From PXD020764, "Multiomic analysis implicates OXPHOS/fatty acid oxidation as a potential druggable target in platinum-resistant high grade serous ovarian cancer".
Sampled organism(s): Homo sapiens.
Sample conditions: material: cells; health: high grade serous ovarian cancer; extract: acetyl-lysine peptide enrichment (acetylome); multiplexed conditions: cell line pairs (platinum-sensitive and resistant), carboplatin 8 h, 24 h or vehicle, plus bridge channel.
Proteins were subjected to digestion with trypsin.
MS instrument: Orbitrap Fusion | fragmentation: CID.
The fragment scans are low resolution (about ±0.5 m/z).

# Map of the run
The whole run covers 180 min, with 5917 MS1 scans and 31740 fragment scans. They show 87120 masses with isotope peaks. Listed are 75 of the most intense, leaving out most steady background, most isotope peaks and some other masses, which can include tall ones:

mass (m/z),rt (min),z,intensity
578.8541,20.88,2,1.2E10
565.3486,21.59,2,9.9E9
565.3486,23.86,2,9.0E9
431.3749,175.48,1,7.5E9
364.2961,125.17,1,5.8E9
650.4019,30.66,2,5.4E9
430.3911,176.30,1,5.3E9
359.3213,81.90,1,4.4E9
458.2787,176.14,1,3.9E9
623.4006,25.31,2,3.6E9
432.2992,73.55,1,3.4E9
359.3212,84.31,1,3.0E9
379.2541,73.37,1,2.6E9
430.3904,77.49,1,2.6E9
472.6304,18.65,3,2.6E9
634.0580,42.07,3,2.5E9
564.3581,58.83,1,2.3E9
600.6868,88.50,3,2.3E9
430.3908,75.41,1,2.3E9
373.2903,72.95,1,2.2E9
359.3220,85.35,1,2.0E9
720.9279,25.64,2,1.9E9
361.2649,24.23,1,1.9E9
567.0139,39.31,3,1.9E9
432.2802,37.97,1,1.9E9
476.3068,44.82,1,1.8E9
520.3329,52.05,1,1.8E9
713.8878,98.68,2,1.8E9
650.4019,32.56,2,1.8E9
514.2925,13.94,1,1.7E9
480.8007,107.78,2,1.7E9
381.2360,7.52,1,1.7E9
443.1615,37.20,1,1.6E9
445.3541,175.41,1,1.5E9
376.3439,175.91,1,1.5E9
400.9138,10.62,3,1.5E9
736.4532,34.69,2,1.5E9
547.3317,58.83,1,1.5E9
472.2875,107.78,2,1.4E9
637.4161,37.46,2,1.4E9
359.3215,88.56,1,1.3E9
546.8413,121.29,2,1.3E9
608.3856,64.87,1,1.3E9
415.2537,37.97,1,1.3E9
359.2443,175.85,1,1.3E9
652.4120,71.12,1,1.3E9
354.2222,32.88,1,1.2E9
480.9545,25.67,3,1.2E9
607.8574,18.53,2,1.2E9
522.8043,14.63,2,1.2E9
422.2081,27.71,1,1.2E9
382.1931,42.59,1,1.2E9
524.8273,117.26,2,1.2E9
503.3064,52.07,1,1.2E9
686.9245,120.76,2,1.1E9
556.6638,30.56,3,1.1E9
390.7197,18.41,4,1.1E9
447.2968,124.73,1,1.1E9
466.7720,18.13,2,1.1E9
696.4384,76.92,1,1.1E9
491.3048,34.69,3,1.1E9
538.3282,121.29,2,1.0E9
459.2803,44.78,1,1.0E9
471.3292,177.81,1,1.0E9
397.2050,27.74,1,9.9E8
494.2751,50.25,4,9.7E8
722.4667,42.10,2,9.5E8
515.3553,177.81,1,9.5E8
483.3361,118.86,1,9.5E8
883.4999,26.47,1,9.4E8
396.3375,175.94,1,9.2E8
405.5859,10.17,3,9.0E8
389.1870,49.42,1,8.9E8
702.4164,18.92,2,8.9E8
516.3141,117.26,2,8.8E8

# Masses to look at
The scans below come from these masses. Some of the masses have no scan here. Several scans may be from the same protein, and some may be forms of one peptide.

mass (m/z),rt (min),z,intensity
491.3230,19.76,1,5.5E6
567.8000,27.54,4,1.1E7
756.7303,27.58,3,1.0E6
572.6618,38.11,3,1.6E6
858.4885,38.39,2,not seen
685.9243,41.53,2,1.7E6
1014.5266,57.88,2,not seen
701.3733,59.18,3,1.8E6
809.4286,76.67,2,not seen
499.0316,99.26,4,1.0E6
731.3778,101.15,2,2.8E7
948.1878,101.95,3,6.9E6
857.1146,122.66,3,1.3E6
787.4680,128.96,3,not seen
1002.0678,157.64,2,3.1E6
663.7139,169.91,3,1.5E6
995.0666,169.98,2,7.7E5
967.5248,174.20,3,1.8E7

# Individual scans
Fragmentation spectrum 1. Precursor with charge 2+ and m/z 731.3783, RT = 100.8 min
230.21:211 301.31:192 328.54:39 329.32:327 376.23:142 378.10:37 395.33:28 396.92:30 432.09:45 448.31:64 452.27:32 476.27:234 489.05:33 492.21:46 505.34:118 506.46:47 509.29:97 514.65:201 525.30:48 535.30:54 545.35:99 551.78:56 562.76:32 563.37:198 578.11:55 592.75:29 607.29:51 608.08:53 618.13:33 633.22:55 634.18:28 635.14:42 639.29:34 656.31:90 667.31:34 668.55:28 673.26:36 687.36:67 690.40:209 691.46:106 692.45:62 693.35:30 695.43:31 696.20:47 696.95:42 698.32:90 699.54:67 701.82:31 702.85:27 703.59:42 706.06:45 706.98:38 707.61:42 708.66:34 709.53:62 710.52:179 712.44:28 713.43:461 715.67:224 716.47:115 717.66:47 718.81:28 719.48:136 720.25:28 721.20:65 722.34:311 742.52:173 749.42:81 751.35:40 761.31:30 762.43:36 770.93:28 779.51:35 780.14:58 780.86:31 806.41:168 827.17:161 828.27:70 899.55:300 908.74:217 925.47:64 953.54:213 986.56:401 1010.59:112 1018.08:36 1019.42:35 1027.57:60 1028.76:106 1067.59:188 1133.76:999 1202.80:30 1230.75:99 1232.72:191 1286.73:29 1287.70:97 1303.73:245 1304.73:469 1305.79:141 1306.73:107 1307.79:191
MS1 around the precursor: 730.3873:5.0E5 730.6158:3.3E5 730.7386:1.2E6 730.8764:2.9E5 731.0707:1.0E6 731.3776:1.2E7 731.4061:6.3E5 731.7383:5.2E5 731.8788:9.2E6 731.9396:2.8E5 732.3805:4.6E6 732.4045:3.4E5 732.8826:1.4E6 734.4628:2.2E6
Sequence: [TMT6plex]-VFSWGFGGYGR 99%
Annotated peaks:
395.33 → y3
452.27 → y4
509.29 → y5
656.31 → y6
713.43 → y7
899.55 → y8
986.56 → y9
1133.76 → y10
329.32 → b1
476.27 → b2
563.37 → b3
749.42 → b4
806.41 → b5
953.54 → b6
1010.59 → b7
1067.59 → b8
1230.75 → b9
1287.70 → b10
492.21 → y5-NH3
639.29 → y6-NH3
545.35 → b3-H2O
301.31 → a1
448.31 → a2
535.30 → a3
722.34 → parent-H2O++

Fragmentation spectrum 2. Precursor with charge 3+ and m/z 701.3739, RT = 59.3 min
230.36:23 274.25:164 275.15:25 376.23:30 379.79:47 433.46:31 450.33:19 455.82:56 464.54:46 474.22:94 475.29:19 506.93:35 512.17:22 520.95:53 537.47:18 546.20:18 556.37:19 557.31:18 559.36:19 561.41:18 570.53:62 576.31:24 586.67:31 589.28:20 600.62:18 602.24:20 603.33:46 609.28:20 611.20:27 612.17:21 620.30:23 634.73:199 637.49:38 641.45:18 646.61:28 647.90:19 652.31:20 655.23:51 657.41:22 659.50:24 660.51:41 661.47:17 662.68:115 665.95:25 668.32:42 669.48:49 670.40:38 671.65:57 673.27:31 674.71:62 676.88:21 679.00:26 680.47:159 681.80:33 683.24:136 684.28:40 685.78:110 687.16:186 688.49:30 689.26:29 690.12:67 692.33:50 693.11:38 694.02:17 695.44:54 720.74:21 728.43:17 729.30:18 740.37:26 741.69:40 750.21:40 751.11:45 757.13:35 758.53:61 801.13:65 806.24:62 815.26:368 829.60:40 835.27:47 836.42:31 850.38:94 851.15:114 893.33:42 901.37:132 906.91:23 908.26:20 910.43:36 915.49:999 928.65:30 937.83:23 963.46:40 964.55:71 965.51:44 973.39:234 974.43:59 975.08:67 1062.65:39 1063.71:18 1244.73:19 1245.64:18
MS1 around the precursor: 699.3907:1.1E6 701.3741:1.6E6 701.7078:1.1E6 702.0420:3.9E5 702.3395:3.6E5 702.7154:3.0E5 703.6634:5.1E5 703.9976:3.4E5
Sequence: [TMT6plex]-GC[Carbamidomethyl]RPGK[Acetyl]IVQMTEAEVR 99%
Annotated peaks:
274.25 → y2
474.22 → y4
835.27 → y7
963.46 → y8
1062.65 → y9
634.73 → b9++
815.26 → b12++
850.38 → b13++
964.55 → b15++
687.16 → y6-NH3
683.24 → b4-NH3
740.37 → b5-NH3
475.29 → y4 iso1
684.28 → b4-NH3 iso1
836.42 → y7 iso1
1063.71 → y9 iso1

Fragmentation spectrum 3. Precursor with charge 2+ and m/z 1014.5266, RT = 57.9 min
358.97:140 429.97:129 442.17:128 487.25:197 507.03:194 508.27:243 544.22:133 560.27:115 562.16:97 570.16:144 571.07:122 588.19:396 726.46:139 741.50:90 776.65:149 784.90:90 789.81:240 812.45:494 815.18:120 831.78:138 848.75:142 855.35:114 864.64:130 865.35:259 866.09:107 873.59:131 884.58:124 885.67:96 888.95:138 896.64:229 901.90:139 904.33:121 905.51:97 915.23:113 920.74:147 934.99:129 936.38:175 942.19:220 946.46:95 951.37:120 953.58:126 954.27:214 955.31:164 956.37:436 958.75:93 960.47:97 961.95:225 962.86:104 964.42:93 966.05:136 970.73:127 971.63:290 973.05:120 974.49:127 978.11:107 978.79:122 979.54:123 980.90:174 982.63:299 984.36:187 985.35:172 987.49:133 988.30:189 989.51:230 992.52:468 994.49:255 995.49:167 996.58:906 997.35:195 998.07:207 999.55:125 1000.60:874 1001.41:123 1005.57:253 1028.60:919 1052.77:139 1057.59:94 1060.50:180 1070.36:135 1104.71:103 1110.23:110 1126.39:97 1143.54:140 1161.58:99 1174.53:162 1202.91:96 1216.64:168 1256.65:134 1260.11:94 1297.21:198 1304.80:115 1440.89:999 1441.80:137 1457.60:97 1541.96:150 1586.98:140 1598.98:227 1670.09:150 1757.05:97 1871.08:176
Sequence: [TMT6plex]-EAGTPSLDSEAK[Acetyl]EVAPR 99%
Annotated peaks:
442.17 → y4
741.50 → y6
812.45 → y7
1028.60 → y9
1143.54 → y10
1256.65 → y11
1440.89 → y13
1541.96 → y14
1598.98 → y15
1670.09 → y16
487.25 → b3
588.19 → b4
1000.60 → b8
1216.64 → b10
1457.60 → b12
1586.98 → b13
1757.05 → b15
982.63 → b8-H2O
1005.57 → parent-H2O++
1001.41 → b8 iso1
1441.80 → y13 iso1

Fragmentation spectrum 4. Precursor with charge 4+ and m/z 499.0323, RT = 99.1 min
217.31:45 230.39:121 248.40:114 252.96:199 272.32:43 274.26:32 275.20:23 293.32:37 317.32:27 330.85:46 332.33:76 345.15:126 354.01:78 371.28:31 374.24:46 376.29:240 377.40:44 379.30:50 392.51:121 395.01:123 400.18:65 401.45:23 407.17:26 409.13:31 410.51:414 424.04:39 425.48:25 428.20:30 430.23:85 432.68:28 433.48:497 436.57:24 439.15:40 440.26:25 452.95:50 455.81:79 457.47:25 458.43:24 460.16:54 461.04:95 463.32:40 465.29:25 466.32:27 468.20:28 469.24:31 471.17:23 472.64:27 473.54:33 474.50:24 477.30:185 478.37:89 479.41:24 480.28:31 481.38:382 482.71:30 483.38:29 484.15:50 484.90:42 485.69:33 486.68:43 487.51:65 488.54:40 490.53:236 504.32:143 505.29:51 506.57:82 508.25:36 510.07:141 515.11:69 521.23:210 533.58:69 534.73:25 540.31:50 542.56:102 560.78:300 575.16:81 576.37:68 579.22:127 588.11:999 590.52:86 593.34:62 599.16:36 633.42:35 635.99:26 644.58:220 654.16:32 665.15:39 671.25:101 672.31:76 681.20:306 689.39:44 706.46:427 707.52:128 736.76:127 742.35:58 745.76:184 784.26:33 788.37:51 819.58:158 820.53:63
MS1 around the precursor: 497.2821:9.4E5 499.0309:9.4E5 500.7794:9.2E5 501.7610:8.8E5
Sequence: [TMT6plex]-YISLIYTNYEAGK[TMT6plex] 99%
Annotated peaks:
376.29 → y1
433.48 → y2
504.32 → y3
633.42 → y4
506.57 → y7++
588.11 → y8++
644.58 → y9++
593.34 → b3
706.46 → b4
819.58 → b5
410.51 → b5++
542.56 → b7++
681.20 → b9++
745.76 → b10++
590.52 → b8-H2O++
377.40 → y1 iso1
505.29 → y3 iso1
707.52 → b4 iso1
820.53 → b5 iso1

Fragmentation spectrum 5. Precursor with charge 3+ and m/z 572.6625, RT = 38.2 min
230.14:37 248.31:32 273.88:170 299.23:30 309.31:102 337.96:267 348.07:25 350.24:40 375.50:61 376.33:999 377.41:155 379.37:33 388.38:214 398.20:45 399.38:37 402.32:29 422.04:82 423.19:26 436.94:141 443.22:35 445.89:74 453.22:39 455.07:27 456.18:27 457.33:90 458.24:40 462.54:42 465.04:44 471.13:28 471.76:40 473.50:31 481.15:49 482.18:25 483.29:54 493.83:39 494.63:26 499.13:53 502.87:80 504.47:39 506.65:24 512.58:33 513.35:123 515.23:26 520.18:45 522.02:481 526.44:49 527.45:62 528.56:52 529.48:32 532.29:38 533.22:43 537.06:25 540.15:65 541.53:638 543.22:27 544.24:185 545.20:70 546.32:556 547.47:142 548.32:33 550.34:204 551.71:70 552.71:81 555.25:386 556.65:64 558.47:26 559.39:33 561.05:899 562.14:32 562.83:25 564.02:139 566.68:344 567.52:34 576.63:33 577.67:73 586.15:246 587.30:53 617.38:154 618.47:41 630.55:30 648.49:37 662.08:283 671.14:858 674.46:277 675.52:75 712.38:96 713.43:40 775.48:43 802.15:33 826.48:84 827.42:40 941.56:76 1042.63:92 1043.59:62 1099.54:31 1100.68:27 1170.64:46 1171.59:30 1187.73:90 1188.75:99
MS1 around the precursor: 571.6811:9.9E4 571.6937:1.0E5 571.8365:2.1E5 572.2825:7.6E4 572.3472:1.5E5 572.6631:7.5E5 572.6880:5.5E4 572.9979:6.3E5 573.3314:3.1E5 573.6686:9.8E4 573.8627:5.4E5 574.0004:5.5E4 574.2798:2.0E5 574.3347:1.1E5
Sequence: [TMT6plex]-GGLSPANDTGAK[Acetyl]K[TMT6plex] 99%
Annotated peaks:
376.33 → y1
546.32 → y2
273.88 → y2++
617.38 → y3
309.31 → y3++
674.46 → y4
337.96 → y4++
775.48 → y5
388.38 → y5++
502.87 → y7++
457.33 → b3
544.24 → b4
712.38 → b6
826.48 → b7
941.56 → b8
1042.63 → b9
522.02 → b9++
1099.54 → b10
550.34 → b10++
1170.64 → b11
671.14 → b12++
436.94 → y6-H2O++
541.53 → b10-H2O++
662.08 → b12-H2O++
566.68 → parent-H2O+++
377.41 → y1 iso1
545.20 → b4 iso1
547.47 → y2 iso1
618.47 → y3 iso1
675.52 → y4 iso1
713.43 → b6 iso1
827.42 → b7 iso1
1043.59 → b9 iso1
1100.68 → b10 iso1
1171.59 → b11 iso1

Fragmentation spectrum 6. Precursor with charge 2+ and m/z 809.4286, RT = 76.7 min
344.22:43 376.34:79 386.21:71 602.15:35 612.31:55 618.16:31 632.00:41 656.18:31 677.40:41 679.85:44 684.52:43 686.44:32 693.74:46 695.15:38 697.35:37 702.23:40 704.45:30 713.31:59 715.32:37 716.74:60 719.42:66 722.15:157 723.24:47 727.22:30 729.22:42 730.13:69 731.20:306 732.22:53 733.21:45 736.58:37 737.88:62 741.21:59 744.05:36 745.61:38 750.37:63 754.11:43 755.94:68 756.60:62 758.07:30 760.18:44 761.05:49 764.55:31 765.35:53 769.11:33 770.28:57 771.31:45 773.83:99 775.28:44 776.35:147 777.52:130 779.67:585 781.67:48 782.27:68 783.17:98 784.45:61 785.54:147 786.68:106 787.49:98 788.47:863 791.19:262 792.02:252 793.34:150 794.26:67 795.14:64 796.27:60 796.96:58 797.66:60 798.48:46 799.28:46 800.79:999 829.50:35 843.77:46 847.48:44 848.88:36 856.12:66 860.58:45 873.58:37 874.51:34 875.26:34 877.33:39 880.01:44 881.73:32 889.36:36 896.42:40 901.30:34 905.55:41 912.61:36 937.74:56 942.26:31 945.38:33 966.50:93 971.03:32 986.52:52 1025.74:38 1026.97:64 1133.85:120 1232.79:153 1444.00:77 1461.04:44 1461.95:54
Sequence: [TMT6plex]-RVFSWGFGGYGR 99%
Annotated peaks:
1133.85 → y10
1232.79 → y11
1444.00 → b11
800.79 → parent-H2O++

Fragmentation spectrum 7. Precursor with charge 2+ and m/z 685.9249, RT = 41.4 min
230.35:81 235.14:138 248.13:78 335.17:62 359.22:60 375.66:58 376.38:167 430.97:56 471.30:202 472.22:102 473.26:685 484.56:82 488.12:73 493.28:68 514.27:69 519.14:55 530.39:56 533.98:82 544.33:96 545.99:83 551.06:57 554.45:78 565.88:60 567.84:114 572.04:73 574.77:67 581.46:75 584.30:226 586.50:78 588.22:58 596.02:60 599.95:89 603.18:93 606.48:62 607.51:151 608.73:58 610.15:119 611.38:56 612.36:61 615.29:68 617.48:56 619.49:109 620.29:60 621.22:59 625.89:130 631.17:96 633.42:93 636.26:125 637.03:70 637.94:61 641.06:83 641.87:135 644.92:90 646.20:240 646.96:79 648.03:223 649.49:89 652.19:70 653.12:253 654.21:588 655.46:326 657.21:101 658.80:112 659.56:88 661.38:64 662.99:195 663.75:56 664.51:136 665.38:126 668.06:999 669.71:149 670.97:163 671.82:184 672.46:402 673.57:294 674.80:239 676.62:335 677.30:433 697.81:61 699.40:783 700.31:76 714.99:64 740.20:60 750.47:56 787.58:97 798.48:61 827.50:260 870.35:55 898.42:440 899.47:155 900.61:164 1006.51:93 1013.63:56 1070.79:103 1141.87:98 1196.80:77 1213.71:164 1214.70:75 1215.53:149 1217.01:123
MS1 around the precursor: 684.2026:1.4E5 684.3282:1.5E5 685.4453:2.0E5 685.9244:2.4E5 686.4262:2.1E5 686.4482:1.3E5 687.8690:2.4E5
Sequence: [TMT6plex]-AK[Acetyl]LDQAPK[TMT6plex] 99%
Annotated peaks:
376.38 → y1
473.26 → y2
544.33 → y3
672.46 → y4
787.58 → y5
900.61 → y6
1070.79 → y7
471.30 → b2
584.30 → b3
699.40 → b4
827.50 → b5
898.42 → b6
359.22 → y1-NH3
677.30 → parent-H2O++
700.31 → b4 iso1
899.47 → b6 iso1

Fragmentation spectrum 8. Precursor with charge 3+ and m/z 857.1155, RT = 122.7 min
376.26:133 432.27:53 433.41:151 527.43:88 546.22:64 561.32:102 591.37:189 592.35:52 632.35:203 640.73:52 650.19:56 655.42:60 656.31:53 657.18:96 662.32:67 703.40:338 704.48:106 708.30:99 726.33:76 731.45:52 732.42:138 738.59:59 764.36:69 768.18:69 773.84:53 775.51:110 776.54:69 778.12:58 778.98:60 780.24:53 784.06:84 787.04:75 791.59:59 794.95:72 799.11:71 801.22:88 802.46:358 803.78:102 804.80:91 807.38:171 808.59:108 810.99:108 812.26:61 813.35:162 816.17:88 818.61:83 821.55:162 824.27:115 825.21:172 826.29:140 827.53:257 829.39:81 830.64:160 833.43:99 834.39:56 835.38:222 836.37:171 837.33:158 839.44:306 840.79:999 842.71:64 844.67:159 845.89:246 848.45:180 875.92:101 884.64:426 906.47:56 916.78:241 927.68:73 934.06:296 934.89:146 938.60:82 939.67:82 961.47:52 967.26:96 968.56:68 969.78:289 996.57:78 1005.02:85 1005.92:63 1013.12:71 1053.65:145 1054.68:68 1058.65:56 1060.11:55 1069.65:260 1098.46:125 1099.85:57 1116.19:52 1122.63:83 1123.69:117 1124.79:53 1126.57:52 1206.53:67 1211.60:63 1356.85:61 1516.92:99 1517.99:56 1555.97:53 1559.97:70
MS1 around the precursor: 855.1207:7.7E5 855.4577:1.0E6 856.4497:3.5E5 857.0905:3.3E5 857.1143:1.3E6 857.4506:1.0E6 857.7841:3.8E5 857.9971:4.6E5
Sequence: [TMT6plex]-SDIYVC[Carbamidomethyl]MISFAHNVAAQGK[TMT6plex] 99%
Annotated peaks:
376.26 → y1
433.41 → y2
561.32 → y3
632.35 → y4
703.40 → y5
802.46 → y6
1053.65 → y8
527.43 → y8++
1013.12 → y16++
1069.65 → y17++
432.27 → b2
708.30 → b4
807.38 → b5
1098.46 → b7
1211.60 → b8
827.53 → b12++
884.64 → b13++
934.06 → b14++
969.78 → b15++
1005.02 → b16++
818.61 → b12-H2O++
704.48 → y5 iso1
1054.68 → y8 iso1

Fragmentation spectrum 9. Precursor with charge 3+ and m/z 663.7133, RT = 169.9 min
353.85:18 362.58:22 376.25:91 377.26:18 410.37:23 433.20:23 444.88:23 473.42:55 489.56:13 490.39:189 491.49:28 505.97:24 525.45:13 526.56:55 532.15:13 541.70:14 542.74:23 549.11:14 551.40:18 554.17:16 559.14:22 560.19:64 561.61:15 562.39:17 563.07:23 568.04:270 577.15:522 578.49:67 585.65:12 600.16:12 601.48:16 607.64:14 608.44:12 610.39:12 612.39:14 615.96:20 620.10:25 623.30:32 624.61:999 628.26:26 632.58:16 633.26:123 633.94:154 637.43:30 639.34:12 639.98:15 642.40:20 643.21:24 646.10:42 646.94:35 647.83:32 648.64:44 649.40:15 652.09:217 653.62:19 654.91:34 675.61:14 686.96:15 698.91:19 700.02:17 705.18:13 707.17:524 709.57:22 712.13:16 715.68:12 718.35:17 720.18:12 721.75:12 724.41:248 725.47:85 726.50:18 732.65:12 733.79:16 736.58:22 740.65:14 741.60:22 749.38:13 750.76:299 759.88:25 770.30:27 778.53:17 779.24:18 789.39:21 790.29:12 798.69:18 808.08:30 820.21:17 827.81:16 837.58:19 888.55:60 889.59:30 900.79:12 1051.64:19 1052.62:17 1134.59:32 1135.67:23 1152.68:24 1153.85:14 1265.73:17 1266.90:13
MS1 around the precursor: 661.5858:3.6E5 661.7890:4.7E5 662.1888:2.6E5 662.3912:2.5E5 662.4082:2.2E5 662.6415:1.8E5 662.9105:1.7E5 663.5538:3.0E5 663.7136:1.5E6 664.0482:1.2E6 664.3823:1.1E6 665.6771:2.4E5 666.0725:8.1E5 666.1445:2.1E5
Sequence: [TMT6plex]-IWPYVYTLFSNK[TMT6plex] 99%
Annotated peaks:
376.25 → y1
490.39 → y2
724.41 → y4
789.39 → b4
888.55 → b5
1152.68 → b7
633.26 → b8++
707.17 → b9++
750.76 → b10++
1134.59 → b7-H2O
568.04 → b7-H2O++
624.61 → b8-H2O++
577.15 → b7++ or y3
377.26 → y1 iso1
491.49 → y2 iso1
725.47 → y4 iso1
790.29 → b4 iso1
889.59 → b5 iso1
1135.67 → b7-H2O iso1
1153.85 → b7 iso1

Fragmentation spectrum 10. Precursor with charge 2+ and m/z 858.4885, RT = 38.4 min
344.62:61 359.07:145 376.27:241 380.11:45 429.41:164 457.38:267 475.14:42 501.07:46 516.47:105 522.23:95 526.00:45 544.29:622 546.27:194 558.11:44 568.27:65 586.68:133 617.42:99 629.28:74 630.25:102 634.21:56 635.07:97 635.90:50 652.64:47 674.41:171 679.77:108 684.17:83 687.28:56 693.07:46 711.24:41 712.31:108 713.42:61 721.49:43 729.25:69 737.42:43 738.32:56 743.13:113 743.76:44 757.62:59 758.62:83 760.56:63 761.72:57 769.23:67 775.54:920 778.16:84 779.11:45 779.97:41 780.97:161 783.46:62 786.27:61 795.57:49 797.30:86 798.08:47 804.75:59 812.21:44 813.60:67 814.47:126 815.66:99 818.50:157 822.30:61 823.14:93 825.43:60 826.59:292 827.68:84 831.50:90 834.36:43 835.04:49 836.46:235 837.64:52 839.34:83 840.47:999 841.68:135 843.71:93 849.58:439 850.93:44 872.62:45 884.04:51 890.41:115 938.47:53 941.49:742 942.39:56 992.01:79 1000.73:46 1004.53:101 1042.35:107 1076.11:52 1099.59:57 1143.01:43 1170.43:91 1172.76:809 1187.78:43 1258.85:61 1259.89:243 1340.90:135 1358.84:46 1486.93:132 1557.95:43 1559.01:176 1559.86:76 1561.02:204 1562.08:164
The same neutral mass as scan 5, in a different charge state and at about the same time. The peaks in common include scan 5's b7, b8, b10, y1, y2, y3, y4 and y5.
Sequence: [TMT6plex]-GGLSPANDTGAK[Acetyl]K[TMT6plex] 99%
Annotated peaks:
376.27 → y1
546.27 → y2
617.42 → y3
674.41 → y4
775.54 → y5
890.41 → y6
1004.53 → y7
1172.76 → y9
1259.89 → y10
457.38 → b3
544.29 → b4
712.31 → b6
826.59 → b7
941.49 → b8
1099.59 → b10
1340.90 → b12
757.62 → y5-H2O
872.62 → y6-H2O
429.41 → a3
516.47 → a4
849.58 → parent-H2O++
713.42 → b6 iso1
827.68 → b7 iso1
942.39 → b8 iso1

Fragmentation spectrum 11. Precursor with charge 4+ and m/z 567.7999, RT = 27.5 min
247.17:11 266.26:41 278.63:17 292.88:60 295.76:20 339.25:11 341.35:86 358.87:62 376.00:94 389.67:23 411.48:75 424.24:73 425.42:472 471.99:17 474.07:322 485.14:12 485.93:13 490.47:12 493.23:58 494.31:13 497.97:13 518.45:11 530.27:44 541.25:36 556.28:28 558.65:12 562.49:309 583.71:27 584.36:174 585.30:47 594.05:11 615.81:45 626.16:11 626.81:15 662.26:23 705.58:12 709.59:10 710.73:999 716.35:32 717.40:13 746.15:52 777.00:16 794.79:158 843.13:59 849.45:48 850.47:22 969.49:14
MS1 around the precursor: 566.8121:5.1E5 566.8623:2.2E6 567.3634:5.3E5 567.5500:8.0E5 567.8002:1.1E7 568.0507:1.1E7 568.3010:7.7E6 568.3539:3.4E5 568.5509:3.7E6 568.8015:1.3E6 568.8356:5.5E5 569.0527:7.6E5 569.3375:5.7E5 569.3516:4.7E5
Sequence: [TMT6plex]-GHC[Carbamidomethyl]PPAPAK[Acetyl]PMHPENK[TMT6plex] 99%
Annotated peaks:
376.00 → y1
716.35 → y4
358.87 → y4++
541.25 → y7++
710.73 → y10++
746.15 → y11++
794.79 → y12++
843.13 → y13++
562.49 → y13+++
615.81 → y14+++
424.24 → b2
584.36 → b3
292.88 → b3++
341.35 → b4++
389.67 → b5++
849.45 → b6
425.42 → b6++
556.28 → a3
474.07 → y10+++ or b7++
585.30 → b3 iso1
717.40 → y4 iso1
850.47 → b6 iso1

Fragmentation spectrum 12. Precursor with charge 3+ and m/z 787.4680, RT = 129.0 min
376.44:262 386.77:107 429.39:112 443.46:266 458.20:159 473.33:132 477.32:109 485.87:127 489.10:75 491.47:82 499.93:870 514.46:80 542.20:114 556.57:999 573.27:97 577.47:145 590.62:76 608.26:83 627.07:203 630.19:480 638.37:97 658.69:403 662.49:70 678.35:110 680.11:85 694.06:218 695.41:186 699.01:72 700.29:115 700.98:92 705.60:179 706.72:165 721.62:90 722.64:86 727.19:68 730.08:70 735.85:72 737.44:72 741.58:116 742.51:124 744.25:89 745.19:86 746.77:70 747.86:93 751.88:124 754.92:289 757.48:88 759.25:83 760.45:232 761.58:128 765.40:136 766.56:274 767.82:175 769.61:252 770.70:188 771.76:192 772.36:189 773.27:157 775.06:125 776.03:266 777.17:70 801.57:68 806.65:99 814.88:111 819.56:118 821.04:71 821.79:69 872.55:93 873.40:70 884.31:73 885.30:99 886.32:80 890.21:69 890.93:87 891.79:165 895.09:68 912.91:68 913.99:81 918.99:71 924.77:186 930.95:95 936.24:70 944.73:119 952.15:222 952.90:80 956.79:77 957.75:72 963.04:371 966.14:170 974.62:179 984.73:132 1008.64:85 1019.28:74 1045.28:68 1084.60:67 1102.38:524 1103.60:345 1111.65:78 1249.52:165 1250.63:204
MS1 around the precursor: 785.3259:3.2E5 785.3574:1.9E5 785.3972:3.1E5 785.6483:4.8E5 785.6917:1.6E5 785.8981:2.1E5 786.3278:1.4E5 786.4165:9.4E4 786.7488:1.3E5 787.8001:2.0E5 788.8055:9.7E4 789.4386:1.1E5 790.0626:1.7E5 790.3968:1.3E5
Sequence: [TMT6plex]-K[TMT6plex]GQLLIFGATNWDLIGR 99%
Annotated peaks:
458.20 → y4
573.27 → y5
759.25 → y6
1045.28 → y9
1102.38 → y10
1249.52 → y11
772.36 → b3
386.77 → b3++
443.46 → b4++
499.93 → b5++
1111.65 → b6
556.57 → b6++
630.19 → b7++
658.69 → b8++
694.06 → b9++
801.57 → b11++
952.15 → b13++
1008.64 → b14++

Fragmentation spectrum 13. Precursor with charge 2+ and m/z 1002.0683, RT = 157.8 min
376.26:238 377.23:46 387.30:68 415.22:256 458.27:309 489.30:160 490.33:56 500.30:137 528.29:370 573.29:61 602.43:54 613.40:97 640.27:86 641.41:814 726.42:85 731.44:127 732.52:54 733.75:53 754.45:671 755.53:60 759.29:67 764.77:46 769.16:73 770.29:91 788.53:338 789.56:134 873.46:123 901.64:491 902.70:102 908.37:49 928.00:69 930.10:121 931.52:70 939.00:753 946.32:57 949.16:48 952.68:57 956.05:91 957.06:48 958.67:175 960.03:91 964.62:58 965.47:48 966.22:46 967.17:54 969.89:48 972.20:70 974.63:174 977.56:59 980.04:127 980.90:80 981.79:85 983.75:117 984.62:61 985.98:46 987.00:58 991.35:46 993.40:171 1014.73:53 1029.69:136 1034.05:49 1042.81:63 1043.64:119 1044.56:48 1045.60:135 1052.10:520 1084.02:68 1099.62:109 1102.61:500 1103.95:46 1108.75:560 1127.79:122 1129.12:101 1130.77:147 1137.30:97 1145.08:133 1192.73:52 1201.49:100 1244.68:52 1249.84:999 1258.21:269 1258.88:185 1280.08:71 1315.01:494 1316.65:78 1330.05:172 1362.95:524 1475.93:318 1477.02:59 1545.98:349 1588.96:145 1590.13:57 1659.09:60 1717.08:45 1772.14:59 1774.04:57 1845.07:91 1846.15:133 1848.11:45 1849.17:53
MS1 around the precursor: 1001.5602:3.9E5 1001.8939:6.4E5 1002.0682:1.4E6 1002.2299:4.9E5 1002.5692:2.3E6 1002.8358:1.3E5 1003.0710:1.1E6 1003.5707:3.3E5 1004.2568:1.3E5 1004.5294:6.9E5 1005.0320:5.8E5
Compared with scan 12, this peptide measures about 357.26 Da lighter. Recurring here: scan 12's y4, y5, y6, y9, y10 and y11. Shifted by that mass: scan 12's b3 to 415.22 (b2 here), b6 to 754.45 (b5 here).
Sequence: [TMT6plex]-GQLLIFGATNWDLIGR 99%
Annotated peaks:
458.27 → y4
573.29 → y5
759.29 → y6
873.46 → y7
974.63 → y8
1045.60 → y9
1102.61 → y10
1249.84 → y11
1362.95 → y12
1475.93 → y13
1588.96 → y14
1717.08 → y15
415.22 → b2
528.29 → b3
641.41 → b4
754.45 → b5
901.64 → b6
958.67 → b7
1029.69 → b8
1130.77 → b9
1244.68 → b10
1545.98 → b12
1659.09 → b13
1772.14 → b14
387.30 → a2
500.30 → a3
613.40 → a4
993.40 → parent-H2O++
755.53 → b5 iso1
902.70 → b6 iso1
1477.02 → y13 iso1
1590.13 → y14 iso1

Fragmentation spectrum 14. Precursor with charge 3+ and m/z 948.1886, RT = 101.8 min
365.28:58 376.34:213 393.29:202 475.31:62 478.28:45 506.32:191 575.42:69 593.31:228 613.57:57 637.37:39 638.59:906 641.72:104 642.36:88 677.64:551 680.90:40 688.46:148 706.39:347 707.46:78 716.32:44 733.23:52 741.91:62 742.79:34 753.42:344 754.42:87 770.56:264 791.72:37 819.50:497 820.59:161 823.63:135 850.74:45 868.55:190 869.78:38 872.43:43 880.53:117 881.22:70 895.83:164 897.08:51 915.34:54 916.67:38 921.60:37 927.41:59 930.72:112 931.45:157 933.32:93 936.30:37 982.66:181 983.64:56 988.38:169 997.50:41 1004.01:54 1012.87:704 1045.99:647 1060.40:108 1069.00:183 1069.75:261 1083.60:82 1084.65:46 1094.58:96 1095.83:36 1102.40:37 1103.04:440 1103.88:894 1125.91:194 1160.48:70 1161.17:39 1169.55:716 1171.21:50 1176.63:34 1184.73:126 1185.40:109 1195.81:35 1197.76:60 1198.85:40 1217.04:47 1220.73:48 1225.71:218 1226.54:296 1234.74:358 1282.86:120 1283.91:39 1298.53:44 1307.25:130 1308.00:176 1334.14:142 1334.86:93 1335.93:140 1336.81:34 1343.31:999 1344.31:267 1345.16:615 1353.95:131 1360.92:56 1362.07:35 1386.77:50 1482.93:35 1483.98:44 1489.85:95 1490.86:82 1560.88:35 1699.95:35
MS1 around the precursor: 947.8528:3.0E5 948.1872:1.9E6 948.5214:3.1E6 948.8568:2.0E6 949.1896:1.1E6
Compared with scan 4, this peptide measures about 849.44 Da heavier. Shared peaks include scan 4's b3, b4, b5, b9++ and y1. Moved by the same mass, divided by the ion's charge: that scan's y2 to 1282.86 (y7 here), y4 to 1482.93 (y9 here), y7++ to 931.45 (y12++ here), y8++ to 1012.87 (y13++ here), y9++ to 1069.00 (y14++ here).
Sequence: [TMT6plex]-YISLIYTNYEAGK[TMT6plex]DDYVK[TMT6plex] 99%
Annotated peaks:
376.34 → y1
475.31 → y2
638.59 → y3
753.42 → y4
868.55 → y5
1225.71 → y6
1282.86 → y7
642.36 → y7++
677.64 → y8++
1482.93 → y9
741.91 → y9++
823.63 → y10++
880.53 → y11++
931.45 → y12++
1012.87 → y13++
1069.00 → y14++
1125.91 → y15++
1169.55 → y16++
393.29 → b1
506.32 → b2
593.31 → b3
706.39 → b4
819.50 → b5
982.66 → b6
1083.60 → b7
1197.76 → b8
680.90 → b9++
1489.85 → b10
1560.88 → b11
988.38 → b13++
1045.99 → b14++
1103.04 → b15++
1184.73 → b16++
575.42 → b3-H2O
688.46 → b4-H2O
365.28 → a1
478.28 → a2
707.46 → b4 iso1
754.42 → y4 iso1
820.59 → b5 iso1
983.64 → b6 iso1
1084.65 → b7 iso1
1198.85 → b8 iso1
1283.91 → y7 iso1
1490.86 → b10 iso1

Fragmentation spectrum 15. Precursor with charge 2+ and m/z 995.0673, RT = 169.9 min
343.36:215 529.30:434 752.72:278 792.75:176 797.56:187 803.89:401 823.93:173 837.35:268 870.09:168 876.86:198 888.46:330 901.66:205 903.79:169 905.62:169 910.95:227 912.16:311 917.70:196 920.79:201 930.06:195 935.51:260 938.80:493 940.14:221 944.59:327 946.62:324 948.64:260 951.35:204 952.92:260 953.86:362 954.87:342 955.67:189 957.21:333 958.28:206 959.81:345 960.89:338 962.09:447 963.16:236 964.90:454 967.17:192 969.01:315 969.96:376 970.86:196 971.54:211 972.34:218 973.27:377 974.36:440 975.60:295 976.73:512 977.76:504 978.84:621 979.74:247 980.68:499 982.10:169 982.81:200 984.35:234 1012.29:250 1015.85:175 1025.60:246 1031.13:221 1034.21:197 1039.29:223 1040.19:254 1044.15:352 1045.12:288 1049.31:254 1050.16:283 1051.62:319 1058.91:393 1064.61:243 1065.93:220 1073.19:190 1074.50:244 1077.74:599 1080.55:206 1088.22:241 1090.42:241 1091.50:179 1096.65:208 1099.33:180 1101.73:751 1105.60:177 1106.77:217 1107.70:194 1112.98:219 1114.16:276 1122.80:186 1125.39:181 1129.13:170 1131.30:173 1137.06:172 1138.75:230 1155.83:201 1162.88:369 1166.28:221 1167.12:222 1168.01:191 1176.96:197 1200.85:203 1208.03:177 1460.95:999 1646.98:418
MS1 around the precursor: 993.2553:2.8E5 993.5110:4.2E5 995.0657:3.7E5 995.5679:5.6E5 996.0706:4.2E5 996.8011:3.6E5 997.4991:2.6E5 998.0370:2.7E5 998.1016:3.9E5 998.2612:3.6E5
Sequence: [TMT6plex]-IWPYVYTLFSNK[TMT6plex] 90%
Annotated peaks:
837.35 → y5
938.80 → y6
1101.73 → y7
1200.85 → y8
1460.95 → y10
1646.98 → y11
343.36 → b1
529.30 → b2
888.46 → b5
1051.62 → b6

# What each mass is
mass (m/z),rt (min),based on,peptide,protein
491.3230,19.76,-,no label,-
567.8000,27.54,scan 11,[TMT6plex]-GHC[Carbamidomethyl]PPAPAK[Acetyl]PMHPENK[TMT6plex],BCL9L
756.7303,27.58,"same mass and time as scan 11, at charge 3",[TMT6plex]-GHC[Carbamidomethyl]PPAPAK[Acetyl]PMHPENK[TMT6plex],BCL9L
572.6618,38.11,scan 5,[TMT6plex]-GGLSPANDTGAK[Acetyl]K[TMT6plex],NMT1
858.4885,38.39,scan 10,[TMT6plex]-GGLSPANDTGAK[Acetyl]K[TMT6plex],NMT1
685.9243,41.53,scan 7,[TMT6plex]-AK[Acetyl]LDQAPK[TMT6plex],BCL9L
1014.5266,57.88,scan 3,[TMT6plex]-EAGTPSLDSEAK[Acetyl]EVAPR,BCL9L
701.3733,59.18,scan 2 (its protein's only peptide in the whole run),[TMT6plex]-GC[Carbamidomethyl]RPGK[Acetyl]IVQMTEAEVR,PPP1CB (rests on one peptide)
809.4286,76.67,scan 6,[TMT6plex]-RVFSWGFGGYGR,RCC2
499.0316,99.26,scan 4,[TMT6plex]-YISLIYTNYEAGK[TMT6plex],GSTP1
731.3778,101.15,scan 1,[TMT6plex]-VFSWGFGGYGR,RCC2
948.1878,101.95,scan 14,[TMT6plex]-YISLIYTNYEAGK[TMT6plex]DDYVK[TMT6plex],GSTP1
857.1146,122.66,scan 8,[TMT6plex]-SDIYVC[Carbamidomethyl]MISFAHNVAAQGK[TMT6plex],GDI2
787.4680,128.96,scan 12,[TMT6plex]-K[TMT6plex]GQLLIFGATNWDLIGR,RCC2
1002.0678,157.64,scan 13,[TMT6plex]-GQLLIFGATNWDLIGR,RCC2
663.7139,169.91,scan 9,[TMT6plex]-IWPYVYTLFSNK[TMT6plex],AK4
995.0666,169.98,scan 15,[TMT6plex]-IWPYVYTLFSNK[TMT6plex],AK4
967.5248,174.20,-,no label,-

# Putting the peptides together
- Scans 1, 6, 12 and 13: 4 peptides of Protein RCC2 (RCC2, Q9P258). These scans cover residues 103-119 and 350-361 of its 522 residues.
- Scans 3, 7 and 11: 3 peptides of B-cell CLL/lymphoma 9-like protein (BCL9L, Q86UU0). These scans cover residues 28-43, 126-142 and 274-281 of its 1499 residues.
- Scans 4 and 14: 2 peptides of Glutathione S-transferase P (GSTP1, P09211). These scans cover residues 104-121 of its 210 residues.